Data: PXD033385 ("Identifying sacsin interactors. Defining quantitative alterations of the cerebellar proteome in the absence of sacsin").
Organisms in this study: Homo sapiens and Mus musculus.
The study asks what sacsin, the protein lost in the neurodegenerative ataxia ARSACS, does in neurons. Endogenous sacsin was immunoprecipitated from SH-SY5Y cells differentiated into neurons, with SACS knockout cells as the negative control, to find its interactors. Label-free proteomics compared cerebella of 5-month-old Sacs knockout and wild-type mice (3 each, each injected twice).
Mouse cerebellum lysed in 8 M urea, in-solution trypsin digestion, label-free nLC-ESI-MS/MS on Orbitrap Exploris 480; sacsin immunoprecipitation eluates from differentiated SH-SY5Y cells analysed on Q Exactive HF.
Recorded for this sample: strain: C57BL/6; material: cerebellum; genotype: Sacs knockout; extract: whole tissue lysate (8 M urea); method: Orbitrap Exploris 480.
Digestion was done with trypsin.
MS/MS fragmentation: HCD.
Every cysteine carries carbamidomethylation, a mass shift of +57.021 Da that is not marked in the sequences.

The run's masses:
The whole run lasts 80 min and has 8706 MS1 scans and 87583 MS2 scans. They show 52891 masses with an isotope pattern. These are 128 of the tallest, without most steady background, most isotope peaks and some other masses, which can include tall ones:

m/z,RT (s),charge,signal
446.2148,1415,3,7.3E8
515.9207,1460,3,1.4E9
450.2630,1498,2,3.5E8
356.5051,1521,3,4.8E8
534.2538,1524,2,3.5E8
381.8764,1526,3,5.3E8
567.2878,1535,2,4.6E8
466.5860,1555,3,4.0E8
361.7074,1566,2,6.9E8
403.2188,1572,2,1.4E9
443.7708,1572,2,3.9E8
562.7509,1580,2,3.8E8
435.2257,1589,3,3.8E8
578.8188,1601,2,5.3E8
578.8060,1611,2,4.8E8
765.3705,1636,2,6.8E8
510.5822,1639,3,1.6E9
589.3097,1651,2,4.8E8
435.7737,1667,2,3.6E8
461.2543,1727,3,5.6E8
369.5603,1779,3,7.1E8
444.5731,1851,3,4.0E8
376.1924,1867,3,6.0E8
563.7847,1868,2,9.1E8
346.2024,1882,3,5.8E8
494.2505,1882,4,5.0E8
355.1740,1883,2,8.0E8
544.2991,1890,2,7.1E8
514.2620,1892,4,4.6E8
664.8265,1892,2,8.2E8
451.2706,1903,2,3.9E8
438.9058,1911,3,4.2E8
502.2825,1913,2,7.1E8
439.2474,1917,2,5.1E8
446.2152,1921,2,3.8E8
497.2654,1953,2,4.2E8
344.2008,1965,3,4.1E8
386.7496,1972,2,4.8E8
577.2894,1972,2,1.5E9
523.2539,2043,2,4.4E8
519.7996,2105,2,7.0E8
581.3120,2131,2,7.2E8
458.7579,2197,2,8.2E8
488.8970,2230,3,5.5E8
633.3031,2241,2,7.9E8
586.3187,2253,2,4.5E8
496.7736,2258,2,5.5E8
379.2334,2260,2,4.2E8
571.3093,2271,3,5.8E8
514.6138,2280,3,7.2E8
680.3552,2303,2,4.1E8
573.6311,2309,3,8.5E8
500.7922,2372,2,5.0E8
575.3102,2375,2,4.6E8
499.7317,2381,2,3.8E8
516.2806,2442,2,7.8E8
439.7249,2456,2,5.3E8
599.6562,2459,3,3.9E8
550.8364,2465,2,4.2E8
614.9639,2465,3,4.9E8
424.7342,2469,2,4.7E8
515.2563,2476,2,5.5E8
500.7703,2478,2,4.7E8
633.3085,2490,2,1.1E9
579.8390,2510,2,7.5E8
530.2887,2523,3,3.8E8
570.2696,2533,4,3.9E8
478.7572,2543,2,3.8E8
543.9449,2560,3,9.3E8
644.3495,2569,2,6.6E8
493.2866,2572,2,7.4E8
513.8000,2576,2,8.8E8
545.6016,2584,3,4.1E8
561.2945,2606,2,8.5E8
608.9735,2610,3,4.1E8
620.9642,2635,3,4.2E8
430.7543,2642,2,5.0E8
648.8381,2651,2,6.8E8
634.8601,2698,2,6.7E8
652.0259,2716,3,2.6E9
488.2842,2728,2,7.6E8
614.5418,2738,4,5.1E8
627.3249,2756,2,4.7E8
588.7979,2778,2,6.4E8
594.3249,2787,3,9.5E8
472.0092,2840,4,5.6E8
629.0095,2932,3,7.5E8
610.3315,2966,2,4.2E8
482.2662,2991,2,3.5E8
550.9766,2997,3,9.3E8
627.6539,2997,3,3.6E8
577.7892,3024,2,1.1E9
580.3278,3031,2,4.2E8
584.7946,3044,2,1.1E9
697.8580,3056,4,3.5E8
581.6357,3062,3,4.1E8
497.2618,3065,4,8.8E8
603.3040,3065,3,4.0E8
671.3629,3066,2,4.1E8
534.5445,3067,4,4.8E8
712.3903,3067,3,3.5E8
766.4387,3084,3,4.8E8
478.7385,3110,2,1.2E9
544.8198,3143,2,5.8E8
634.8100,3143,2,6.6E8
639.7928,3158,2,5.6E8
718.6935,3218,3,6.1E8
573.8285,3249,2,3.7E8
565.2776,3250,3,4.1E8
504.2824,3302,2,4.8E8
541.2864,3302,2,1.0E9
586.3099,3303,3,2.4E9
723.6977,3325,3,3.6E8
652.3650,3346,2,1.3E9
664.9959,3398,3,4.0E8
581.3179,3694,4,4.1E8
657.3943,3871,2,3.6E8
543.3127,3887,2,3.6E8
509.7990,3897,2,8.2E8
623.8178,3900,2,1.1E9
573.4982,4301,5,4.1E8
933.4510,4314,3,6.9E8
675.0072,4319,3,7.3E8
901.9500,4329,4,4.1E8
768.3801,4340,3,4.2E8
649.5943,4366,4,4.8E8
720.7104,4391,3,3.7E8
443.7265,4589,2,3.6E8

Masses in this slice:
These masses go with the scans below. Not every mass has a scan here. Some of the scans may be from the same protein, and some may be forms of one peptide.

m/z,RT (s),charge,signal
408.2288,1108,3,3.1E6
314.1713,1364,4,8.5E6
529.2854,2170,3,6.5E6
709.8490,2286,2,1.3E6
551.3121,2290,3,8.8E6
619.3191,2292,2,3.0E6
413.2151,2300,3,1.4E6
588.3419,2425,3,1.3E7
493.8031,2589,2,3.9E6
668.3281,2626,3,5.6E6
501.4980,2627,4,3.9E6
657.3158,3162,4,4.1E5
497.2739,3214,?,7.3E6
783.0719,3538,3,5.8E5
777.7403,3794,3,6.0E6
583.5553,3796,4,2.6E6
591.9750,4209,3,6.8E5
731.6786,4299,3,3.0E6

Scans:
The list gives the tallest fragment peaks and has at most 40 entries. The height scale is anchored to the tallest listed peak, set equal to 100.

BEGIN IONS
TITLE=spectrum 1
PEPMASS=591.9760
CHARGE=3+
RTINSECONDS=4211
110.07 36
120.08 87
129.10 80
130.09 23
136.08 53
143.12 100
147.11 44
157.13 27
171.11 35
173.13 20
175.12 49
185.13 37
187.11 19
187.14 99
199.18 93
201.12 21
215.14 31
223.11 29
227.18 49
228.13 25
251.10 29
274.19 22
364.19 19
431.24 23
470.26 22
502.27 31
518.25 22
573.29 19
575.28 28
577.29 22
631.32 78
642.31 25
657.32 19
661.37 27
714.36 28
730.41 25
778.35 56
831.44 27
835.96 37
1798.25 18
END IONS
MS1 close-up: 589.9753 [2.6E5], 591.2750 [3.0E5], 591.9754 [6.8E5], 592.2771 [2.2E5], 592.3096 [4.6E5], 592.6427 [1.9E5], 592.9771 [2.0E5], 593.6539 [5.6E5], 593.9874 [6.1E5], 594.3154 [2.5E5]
Peak labels: 175.12 (y1) | 199.18 (a2) | 227.18 (b2) | 431.24 (y4) | 470.26 (internal IINE) | 502.27 (y5) | 631.32 (y6) | 714.36 (y7-CH4SO) | 778.35 (y7)
Proposed peptides:
  LIINELSNVM(+15.99)EANAAR [0.90]
Protein: Importin-9 (Ipo9, Q91YE6)

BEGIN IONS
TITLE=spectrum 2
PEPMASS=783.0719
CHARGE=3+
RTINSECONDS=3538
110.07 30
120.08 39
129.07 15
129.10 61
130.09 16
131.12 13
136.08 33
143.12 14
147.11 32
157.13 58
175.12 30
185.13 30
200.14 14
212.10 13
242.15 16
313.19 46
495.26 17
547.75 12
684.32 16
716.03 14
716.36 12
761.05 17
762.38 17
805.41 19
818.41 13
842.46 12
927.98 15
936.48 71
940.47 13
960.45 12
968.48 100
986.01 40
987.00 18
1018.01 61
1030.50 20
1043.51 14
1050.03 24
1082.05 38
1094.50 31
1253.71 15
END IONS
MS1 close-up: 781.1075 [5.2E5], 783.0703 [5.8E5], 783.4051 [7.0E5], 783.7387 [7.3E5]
Peak labels: 136.08 (Y immonium) | 157.13 (a2) | 175.12 (y1) | 185.13 (b2) | 212.10 (internal PN) | 242.15 (internal LQ) | 313.19 (b3) | 547.75 (y9²⁺) | 684.32 (y5) | 936.48 (y16-CH4SO²⁺) | 968.48 (y16²⁺) | 986.01 (y17-CH4SO²⁺) | 1018.01 (y17²⁺) | 1082.05 (y18²⁺) | 1094.50 (y9) | 1253.71 (b11)
Proposed peptides:
  ALQVGCLLRLEPNAQAQM(+15.99)YR [0.90]
Protein: AP-2 complex subunit alpha-1 (Ap2a1, P17426)

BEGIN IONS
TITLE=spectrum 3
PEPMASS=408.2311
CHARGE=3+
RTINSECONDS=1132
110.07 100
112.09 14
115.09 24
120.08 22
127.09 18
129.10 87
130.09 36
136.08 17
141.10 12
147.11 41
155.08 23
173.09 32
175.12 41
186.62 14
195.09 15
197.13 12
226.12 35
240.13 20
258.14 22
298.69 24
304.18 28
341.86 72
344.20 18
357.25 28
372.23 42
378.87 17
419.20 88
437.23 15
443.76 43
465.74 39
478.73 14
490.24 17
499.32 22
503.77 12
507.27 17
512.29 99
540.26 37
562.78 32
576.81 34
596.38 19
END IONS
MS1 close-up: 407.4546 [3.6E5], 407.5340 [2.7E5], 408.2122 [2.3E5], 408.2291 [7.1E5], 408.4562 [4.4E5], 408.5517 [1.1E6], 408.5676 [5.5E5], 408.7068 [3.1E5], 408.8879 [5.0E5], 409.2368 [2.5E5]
Peak labels: 120.08 (b3-H2O²⁺) | 129.10 (y1-H2O) | 130.09 (y1-NH3) | 147.11 (y1) | 240.13 (b3-NH3) | 298.69 (y6²⁺) | 357.25 (y3) | 499.32 (y5) | 596.38 (y6)
Proposed peptides:
  AKGPESGPAAPLK [0.90]
Protein: SH3 and multiple ankyrin repeat domains protein 2 (Shank2, Q80Z38)

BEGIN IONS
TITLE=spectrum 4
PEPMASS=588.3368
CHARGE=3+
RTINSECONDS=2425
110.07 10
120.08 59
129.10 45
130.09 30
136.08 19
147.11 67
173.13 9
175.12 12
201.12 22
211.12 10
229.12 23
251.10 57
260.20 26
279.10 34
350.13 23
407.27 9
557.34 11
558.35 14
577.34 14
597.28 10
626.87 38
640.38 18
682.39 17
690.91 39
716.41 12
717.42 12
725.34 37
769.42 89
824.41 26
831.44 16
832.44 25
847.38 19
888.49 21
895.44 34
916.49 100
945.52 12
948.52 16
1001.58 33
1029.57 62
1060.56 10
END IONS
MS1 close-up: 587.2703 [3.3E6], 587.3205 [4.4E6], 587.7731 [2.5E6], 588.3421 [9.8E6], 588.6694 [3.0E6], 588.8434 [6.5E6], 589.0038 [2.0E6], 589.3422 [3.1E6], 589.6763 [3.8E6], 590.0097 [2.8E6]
Peak labels: 129.10 (y1-H2O) | 130.09 (y1-NH3) | 147.11 (y1) | 577.34 (y9²⁺) | 626.87 (y10²⁺) | 682.39 (y11-NH3²⁺) | 690.91 (y11²⁺) | 725.34 (b7)
Proposed peptides:
  (-17.03)-QASLQVDRLPQQIRK [0.90]
Protein: Contactin-associated protein-like 2 (Cntnap2, Q9CPW0)

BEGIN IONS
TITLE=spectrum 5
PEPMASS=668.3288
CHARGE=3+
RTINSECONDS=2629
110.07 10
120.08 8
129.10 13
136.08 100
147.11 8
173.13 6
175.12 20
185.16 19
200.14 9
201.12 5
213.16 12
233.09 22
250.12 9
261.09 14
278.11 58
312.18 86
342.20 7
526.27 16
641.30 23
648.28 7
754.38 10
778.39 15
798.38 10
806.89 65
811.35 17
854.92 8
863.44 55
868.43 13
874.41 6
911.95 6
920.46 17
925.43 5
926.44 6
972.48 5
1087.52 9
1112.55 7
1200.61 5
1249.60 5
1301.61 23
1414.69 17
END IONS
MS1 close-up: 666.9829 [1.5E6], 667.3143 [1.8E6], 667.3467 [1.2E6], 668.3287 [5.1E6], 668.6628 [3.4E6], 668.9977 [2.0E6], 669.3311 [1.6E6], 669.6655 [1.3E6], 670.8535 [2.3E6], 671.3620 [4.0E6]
Peak labels: 110.07 (H immonium) | 120.08 (F immonium) | 136.08 (Y immonium) | 175.12 (y1) | 250.12 (a2) | 261.09 (b2-NH3) | 278.11 (b2) | 312.18 (y2) | 526.27 (y4) | 641.30 (y5) | 754.38 (y6) | 778.39 (y13²⁺) | 798.38 (y14-NH3²⁺) | 806.89 (y14²⁺) | 854.92 (y15-NH3²⁺) | 863.44 (y15²⁺) | 868.43 (y7) | 874.41 (b8-NH3) | 911.95 (y16-NH3²⁺) | 920.46 (y16²⁺) | 1112.55 (y9) | 1249.60 (b11)
Proposed peptides:
  YNLGGTREPFNIDVDHR [0.99]
Protein: Contactin-associated protein-like 2 (Cntnap2, Q9CPW0)

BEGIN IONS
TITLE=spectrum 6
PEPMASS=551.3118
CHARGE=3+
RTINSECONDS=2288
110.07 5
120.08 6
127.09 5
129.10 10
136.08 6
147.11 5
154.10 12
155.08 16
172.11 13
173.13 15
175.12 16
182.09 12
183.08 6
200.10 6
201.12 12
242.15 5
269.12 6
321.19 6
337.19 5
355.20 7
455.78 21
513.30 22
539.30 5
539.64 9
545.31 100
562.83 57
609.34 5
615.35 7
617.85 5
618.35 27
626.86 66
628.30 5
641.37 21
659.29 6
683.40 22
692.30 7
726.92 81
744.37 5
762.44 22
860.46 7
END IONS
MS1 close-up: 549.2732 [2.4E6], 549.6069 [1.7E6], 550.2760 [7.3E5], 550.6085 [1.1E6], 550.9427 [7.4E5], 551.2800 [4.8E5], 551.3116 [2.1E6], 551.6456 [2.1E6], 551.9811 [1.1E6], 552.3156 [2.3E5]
Peak labels: 172.11 (a2) | 173.13 (internal SL-CO) | 175.12 (y1) | 182.09 (b2-H2O) | 183.08 (b2-NH3) | 200.10 (b2) | 201.12 (internal SL) | 242.15 (internal LQ) | 269.12 (b3-H2O) | 321.19 (y5²⁺) | 455.78 (y7²⁺) | 513.30 (y8²⁺) | 545.31 (precursor-H2O³⁺) | 562.83 (y9²⁺) | 609.34 (b6-H2O) | 617.85 (y10-H2O²⁺) | 618.35 (y10-NH3²⁺) | 626.86 (y10²⁺) | 641.37 (y5) | 683.40 (y11²⁺) | 726.92 (y12²⁺) | 762.44 (y13²⁺)
Proposed peptides:
  QASLQVDRLPQQIR [0.99]
Protein: Contactin-associated protein-like 2 (Cntnap2, Q9CPW0)

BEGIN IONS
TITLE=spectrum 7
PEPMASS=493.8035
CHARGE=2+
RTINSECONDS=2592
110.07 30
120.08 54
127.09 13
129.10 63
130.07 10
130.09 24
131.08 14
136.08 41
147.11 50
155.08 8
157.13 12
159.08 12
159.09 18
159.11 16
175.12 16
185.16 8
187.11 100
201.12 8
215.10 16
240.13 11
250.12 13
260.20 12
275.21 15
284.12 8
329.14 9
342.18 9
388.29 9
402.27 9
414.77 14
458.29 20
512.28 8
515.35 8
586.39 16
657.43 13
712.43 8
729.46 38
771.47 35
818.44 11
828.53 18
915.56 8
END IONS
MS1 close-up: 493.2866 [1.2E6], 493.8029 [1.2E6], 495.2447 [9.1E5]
Peak labels: 129.10 (y1-H2O) | 130.09 (y1-NH3) | 147.11 (y1) | 275.21 (y2) | 388.29 (y3) | 458.29 (y10²⁺) | 512.28 (b7) | 915.56 (y10)
Proposed peptides:
  AVAAAAGSLKK [0.85]
  IAREEIKK [0.05]
The fragments do not clearly separate these candidates.
Protein: Protein ELFN1 (Elfn1, Q8C8T7)
Probably mixed in: DVNAAIAAIK (2+, m/z 493.29): 215.10 (b2) | 260.20 (y2) | 329.14 (b3) | 402.27 (y4) | 515.35 (y5) | 586.39 (y6) | 657.43 (y7) | 771.47 (y8)

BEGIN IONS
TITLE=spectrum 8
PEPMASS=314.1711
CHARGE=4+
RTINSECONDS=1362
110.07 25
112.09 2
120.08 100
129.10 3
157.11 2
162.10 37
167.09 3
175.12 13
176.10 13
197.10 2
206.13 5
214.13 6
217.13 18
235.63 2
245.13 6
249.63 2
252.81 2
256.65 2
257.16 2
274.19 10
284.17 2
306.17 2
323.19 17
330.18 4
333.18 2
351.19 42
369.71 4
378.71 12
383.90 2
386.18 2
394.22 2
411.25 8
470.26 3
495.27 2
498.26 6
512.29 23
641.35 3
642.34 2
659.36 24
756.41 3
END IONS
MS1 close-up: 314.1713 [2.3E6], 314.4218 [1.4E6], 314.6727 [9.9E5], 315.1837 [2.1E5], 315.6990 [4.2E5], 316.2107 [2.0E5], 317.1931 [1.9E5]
Peak labels: 110.07 (H immonium) | 112.09 (R-NH3 immonium) | 120.08 (F immonium) | 157.11 (y1-H2O) | 167.09 (b3-H2O²⁺) | 175.12 (y1) | 176.10 (b3²⁺) | 197.10 (b2-NH3) | 206.13 (y3²⁺) | 214.13 (b2) | 217.13 (internal FP-CO) | 245.13 (internal FP) | 249.63 (b4²⁺) | 252.81 (y6³⁺) | 256.65 (y4²⁺) | 257.16 (y2-NH3) | 274.19 (y2) | 323.19 (a3) | 330.18 (y5²⁺) | 333.18 (b3-H2O) | 351.19 (b3) | 369.71 (y6-H2O²⁺) | 378.71 (y6²⁺) | 386.18 (internal FTH) | 394.22 (y3-NH3) | 411.25 (y3) | 470.26 (a4) | 498.26 (b4) | 512.29 (y4) | 641.35 (y5-H2O) | 642.34 (y5-NH3) | 659.36 (y5) | 756.41 (y6)
Proposed peptides:
  RGHFPFTHVR [0.99]
Protein: Adapter molecule crk (Crk, Q64010)

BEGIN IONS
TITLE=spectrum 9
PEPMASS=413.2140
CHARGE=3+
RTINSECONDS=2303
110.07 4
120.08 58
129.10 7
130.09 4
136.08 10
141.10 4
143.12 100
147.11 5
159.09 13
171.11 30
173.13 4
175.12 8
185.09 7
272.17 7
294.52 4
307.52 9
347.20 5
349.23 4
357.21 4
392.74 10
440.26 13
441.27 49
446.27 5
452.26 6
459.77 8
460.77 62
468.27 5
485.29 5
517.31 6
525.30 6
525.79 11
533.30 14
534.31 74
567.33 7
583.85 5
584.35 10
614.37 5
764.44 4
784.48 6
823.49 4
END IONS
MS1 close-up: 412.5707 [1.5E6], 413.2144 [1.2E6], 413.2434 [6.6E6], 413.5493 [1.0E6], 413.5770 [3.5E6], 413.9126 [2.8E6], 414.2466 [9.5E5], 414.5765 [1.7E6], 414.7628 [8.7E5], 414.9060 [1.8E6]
Peak labels: 120.08 (F immonium) | 136.08 (Y immonium) | 175.12 (y1) | 347.20 (y3) | 446.27 (y4) | 517.31 (y5) | 614.37 (y6)
Proposed peptides:
  YNFQAPAVTAR [0.98]
Protein: Contactin-associated protein-like 2 (Cntnap2, Q9CPW0)

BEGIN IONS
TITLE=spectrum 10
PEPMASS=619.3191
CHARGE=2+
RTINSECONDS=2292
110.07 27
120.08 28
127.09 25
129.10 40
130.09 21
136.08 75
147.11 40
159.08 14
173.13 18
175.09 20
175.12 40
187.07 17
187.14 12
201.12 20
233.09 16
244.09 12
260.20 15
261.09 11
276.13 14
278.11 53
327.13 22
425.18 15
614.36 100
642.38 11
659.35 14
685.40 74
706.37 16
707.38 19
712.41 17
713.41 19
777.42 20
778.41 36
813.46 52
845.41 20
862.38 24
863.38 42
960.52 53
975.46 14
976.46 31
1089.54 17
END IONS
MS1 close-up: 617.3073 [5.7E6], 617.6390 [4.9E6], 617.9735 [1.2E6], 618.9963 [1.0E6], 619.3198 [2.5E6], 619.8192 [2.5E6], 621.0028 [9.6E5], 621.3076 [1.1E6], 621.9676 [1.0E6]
Peak labels: 120.08 (F immonium) | 136.08 (Y immonium) | 173.13 (internal VT-CO) | 175.12 (y1) | 201.12 (internal VT) | 261.09 (b2-NH3) | 276.13 (internal FQ) | 278.11 (b2) | 425.18 (b3) | 614.36 (y6) | 685.40 (y7) | 813.46 (y8) | 960.52 (y9) | 975.46 (b9-NH3)
Proposed peptides:
  YNFQAPAVTAR [0.99]
Protein: Contactin-associated protein-like 2 (Cntnap2, Q9CPW0)

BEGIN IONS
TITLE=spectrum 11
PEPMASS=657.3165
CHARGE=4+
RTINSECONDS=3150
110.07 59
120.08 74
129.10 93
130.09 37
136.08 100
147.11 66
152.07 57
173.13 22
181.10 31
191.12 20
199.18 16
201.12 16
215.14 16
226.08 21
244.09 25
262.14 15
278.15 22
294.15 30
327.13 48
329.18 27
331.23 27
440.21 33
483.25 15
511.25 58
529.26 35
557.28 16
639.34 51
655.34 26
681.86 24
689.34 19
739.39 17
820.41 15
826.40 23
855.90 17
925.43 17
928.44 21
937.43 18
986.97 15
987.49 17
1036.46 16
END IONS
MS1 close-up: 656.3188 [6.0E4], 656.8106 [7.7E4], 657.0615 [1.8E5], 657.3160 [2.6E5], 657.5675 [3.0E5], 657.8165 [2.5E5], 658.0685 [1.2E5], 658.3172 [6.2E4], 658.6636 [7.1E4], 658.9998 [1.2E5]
Peak labels: nothing assigned
Proposed peptides: no confident match

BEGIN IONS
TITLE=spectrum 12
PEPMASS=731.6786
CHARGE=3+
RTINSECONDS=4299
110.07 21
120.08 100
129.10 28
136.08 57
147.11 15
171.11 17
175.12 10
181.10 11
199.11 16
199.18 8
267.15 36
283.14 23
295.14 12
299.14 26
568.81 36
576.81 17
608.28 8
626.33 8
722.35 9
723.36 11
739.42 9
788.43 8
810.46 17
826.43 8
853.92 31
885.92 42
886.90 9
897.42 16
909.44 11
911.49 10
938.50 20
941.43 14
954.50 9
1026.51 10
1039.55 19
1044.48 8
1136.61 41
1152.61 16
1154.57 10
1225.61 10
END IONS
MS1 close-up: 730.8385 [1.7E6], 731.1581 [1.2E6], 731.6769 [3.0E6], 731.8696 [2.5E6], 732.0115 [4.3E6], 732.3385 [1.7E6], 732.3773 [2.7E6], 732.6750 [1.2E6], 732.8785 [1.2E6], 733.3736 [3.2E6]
Peak labels: 120.08 (F immonium) | 129.10 (y1-H2O) | 147.11 (y1) | 267.15 (a2) | 295.14 (b2) | 722.35 (y11²⁺) | 853.92 (y14-CH4SO²⁺) | 885.92 (y14²⁺) | 911.49 (y6) | 941.43 (y15-NH3²⁺) | 1026.51 (y7) | 1154.57 (y8) | 1225.61 (y9)
Proposed peptides:
  FFQPTEM(+15.99)AAQDFFQRWK [0.90]
  FFQPTEMASQDFFQRWK [0.05]
The fragments do not clearly separate these candidates.
Protein: AP-2 complex subunit alpha-1 (Ap2a1, P17426)

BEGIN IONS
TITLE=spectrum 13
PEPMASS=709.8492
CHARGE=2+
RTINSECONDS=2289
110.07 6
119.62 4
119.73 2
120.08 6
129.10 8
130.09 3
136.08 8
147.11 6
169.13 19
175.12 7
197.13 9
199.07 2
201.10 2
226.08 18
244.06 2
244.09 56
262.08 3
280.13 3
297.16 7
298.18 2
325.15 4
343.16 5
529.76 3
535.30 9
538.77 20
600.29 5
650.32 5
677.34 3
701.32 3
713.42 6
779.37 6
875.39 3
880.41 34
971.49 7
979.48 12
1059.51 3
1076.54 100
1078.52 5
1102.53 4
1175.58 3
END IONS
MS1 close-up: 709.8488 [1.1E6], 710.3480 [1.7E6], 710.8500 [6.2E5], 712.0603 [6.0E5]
Peak labels: 120.08 (F immonium) | 169.13 (internal VP-CO) | 175.12 (y1) | 197.13 (internal VP) | 226.08 (b2-H2O) | 244.09 (b2) | 298.18 (internal PVT) | 325.15 (b3-H2O) | 343.16 (b3) | 529.76 (y9-H2O²⁺) | 535.30 (y4) | 538.77 (y9²⁺) | 650.32 (y5) | 701.32 (precursor-NH3²⁺) | 779.37 (y6) | 880.41 (y7) | 979.48 (y8) | 1059.51 (y9-NH3) | 1076.54 (y9) | 1175.58 (y10)
Proposed peptides:
  ENVPVTEDNFVR [0.99]
Protein: Quinone oxidoreductase-like protein 1 (Cryzl1, Q921W4)

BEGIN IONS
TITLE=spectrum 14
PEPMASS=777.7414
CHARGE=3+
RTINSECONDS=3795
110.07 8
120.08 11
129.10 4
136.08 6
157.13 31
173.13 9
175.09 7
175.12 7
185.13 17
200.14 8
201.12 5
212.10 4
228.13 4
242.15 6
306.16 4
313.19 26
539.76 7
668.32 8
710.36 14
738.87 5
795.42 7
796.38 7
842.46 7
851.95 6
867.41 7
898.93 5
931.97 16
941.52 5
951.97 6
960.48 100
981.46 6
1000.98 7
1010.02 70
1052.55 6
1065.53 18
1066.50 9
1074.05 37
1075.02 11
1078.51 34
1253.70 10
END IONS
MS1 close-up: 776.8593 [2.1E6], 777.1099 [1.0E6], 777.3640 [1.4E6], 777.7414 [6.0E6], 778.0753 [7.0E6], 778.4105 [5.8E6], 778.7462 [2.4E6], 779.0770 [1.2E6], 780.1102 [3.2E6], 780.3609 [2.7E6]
Compared with scan 2, this peptide measures about 15.99 Da lighter. Shared peaks include scan 2's b2, b3, b11 and y1. Shifted by that mass, divided by the ion's charge: scan 2's y5 to 668.32, y9 to 1078.51, y9²⁺ to 539.76, y16²⁺ to 960.48, y17²⁺ to 1010.02.
Peak labels: 136.08 (Y immonium) | 157.13 (a2) | 175.12 (y1) | 185.13 (b2) | 200.14 (internal QV-CO) | 212.10 (internal PN) | 228.13 (internal QV) | 242.15 (internal LQ) | 313.19 (b3) | 539.76 (y9²⁺) | 668.32 (y5) | 738.87 (y12²⁺) | 795.42 (y13²⁺) | 796.38 (y6) | 851.95 (y14²⁺) | 867.41 (y7) | 931.97 (y15²⁺) | 951.97 (y16-NH3²⁺) | 960.48 (y16²⁺) | 981.46 (y8) | 1010.02 (y17²⁺) | 1065.53 (y18-NH3²⁺) | 1074.05 (y18²⁺) | 1078.51 (y9) | 1253.70 (b11)
Proposed peptides:
  ALQVGCLLRLEPNAQAQMYR [0.99]
Protein: AP-2 complex subunit alpha-1 (Ap2a1, P17426)

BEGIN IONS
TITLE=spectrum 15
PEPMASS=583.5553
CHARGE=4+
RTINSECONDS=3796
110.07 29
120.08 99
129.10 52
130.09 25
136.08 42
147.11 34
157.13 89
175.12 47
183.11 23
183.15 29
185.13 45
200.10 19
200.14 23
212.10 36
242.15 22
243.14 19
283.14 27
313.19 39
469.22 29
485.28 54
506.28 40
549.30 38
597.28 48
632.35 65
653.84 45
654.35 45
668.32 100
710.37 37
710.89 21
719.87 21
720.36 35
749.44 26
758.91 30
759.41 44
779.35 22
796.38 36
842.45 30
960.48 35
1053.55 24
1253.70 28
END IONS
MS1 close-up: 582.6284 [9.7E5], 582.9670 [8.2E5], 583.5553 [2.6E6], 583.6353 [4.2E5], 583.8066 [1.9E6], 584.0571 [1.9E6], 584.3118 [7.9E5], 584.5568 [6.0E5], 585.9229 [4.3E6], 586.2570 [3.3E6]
The same neutral mass as scan 14, in a different charge state and at about the same time. Recurring here: scan 14's b2, b3, b11, y1, y5, y6 and y16²⁺.
Peak labels: 136.08 (Y immonium) | 157.13 (a2) | 175.12 (y1) | 185.13 (b2) | 283.14 (internal PNA) | 313.19 (b3) | 469.22 (y3) | 597.28 (y4) | 668.32 (y5) | 759.41 (b14-H2O²⁺) | 779.35 (y6-NH3) | 796.38 (y6) | 960.48 (y16²⁺) | 1253.70 (b11)
Proposed peptides:
  ALQVGCLLRLEPNAQAQMYR [0.90]
Protein: AP-2 complex subunit alpha-1 (Ap2a1, P17426)

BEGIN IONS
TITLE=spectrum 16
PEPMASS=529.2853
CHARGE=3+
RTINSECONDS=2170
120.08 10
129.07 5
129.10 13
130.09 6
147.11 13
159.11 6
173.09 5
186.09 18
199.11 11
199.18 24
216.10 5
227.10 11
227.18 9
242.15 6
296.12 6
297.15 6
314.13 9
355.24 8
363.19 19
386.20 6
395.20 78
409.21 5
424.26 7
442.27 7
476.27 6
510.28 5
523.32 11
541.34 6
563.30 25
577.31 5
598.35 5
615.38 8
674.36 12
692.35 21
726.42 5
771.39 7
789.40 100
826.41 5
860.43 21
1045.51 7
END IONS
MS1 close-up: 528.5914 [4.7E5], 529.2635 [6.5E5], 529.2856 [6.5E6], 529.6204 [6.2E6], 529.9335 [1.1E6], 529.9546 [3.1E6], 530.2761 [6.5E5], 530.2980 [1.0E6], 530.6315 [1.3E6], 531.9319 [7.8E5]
Peak labels: 129.10 (y1-H2O) | 130.09 (y1-NH3) | 147.11 (y1) | 173.09 (y3-H2O²⁺) | 186.09 (internal GQ) | 199.11 (internal PE-CO) | 199.18 (a2) | 216.10 (internal QS) | 227.10 (internal PE) | 227.18 (b2) | 242.15 (internal LQ) | 296.12 (internal PES-H2O) | 297.15 (internal QAP) | 314.13 (internal PES) | 355.24 (b3) | 363.19 (y3) | 386.20 (y7-H2O²⁺) | 395.20 (y7²⁺) | 424.26 (b4-H2O) | 442.27 (b4) | 476.27 (y4) | 541.34 (b5) | 563.30 (y5) | 598.35 (b6) | 692.35 (y6) | 726.42 (b7) | 771.39 (y7-H2O) | 789.40 (y7) | 860.43 (y8) | 1045.51 (y10)
Proposed peptides:
  LLQSVGQAPESISEK [0.99]
Protein: NEDD8-activating enzyme E1 regulatory subunit (Nae1, Q8VBW6)

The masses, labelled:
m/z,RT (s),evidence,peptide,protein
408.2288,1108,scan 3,AKGPESGPAAPLK,Shank2
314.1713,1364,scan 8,RGHFPFTHVR,Crk
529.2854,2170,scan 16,LLQSVGQAPESISEK,Nae1
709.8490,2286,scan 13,ENVPVTEDNFVR,Cryzl1
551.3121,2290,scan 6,QASLQVDRLPQQIR,Cntnap2
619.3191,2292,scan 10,YNFQAPAVTAR,Cntnap2
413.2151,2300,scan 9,YNFQAPAVTAR,Cntnap2
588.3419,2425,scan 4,(-17.03)-QASLQVDRLPQQIRK,Cntnap2
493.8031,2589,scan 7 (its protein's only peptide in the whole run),AVAAAAGSLKK,Elfn1 (rests on one peptide)
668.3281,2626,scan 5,YNLGGTREPFNIDVDHR,Cntnap2
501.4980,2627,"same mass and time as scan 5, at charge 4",YNLGGTREPFNIDVDHR,Cntnap2
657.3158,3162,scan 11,unassigned,-
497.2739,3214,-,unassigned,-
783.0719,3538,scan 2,ALQVGCLLRLEPNAQAQM(+15.99)YR,Ap2a1
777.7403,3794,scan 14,ALQVGCLLRLEPNAQAQMYR,Ap2a1
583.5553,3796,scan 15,ALQVGCLLRLEPNAQAQMYR,Ap2a1
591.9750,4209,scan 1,LIINELSNVM(+15.99)EANAAR,Ipo9
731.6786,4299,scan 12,FFQPTEM(+15.99)AAQDFFQRWK,Ap2a1

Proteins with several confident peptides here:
- Scans 2, 12, 14 and 15: 2 peptides of AP-2 complex subunit alpha-1 (Ap2a1, P17426). These scans cover residues 864-880 and 936-955 of its 977 residues.
- Scans 4, 5, 6, 9 and 10: 4 peptides of Contactin-associated protein-like 2 (Cntnap2, Q9CPW0). These scans cover residues 893-907, 1017-1027 and 1090-1106 of its 1332 residues.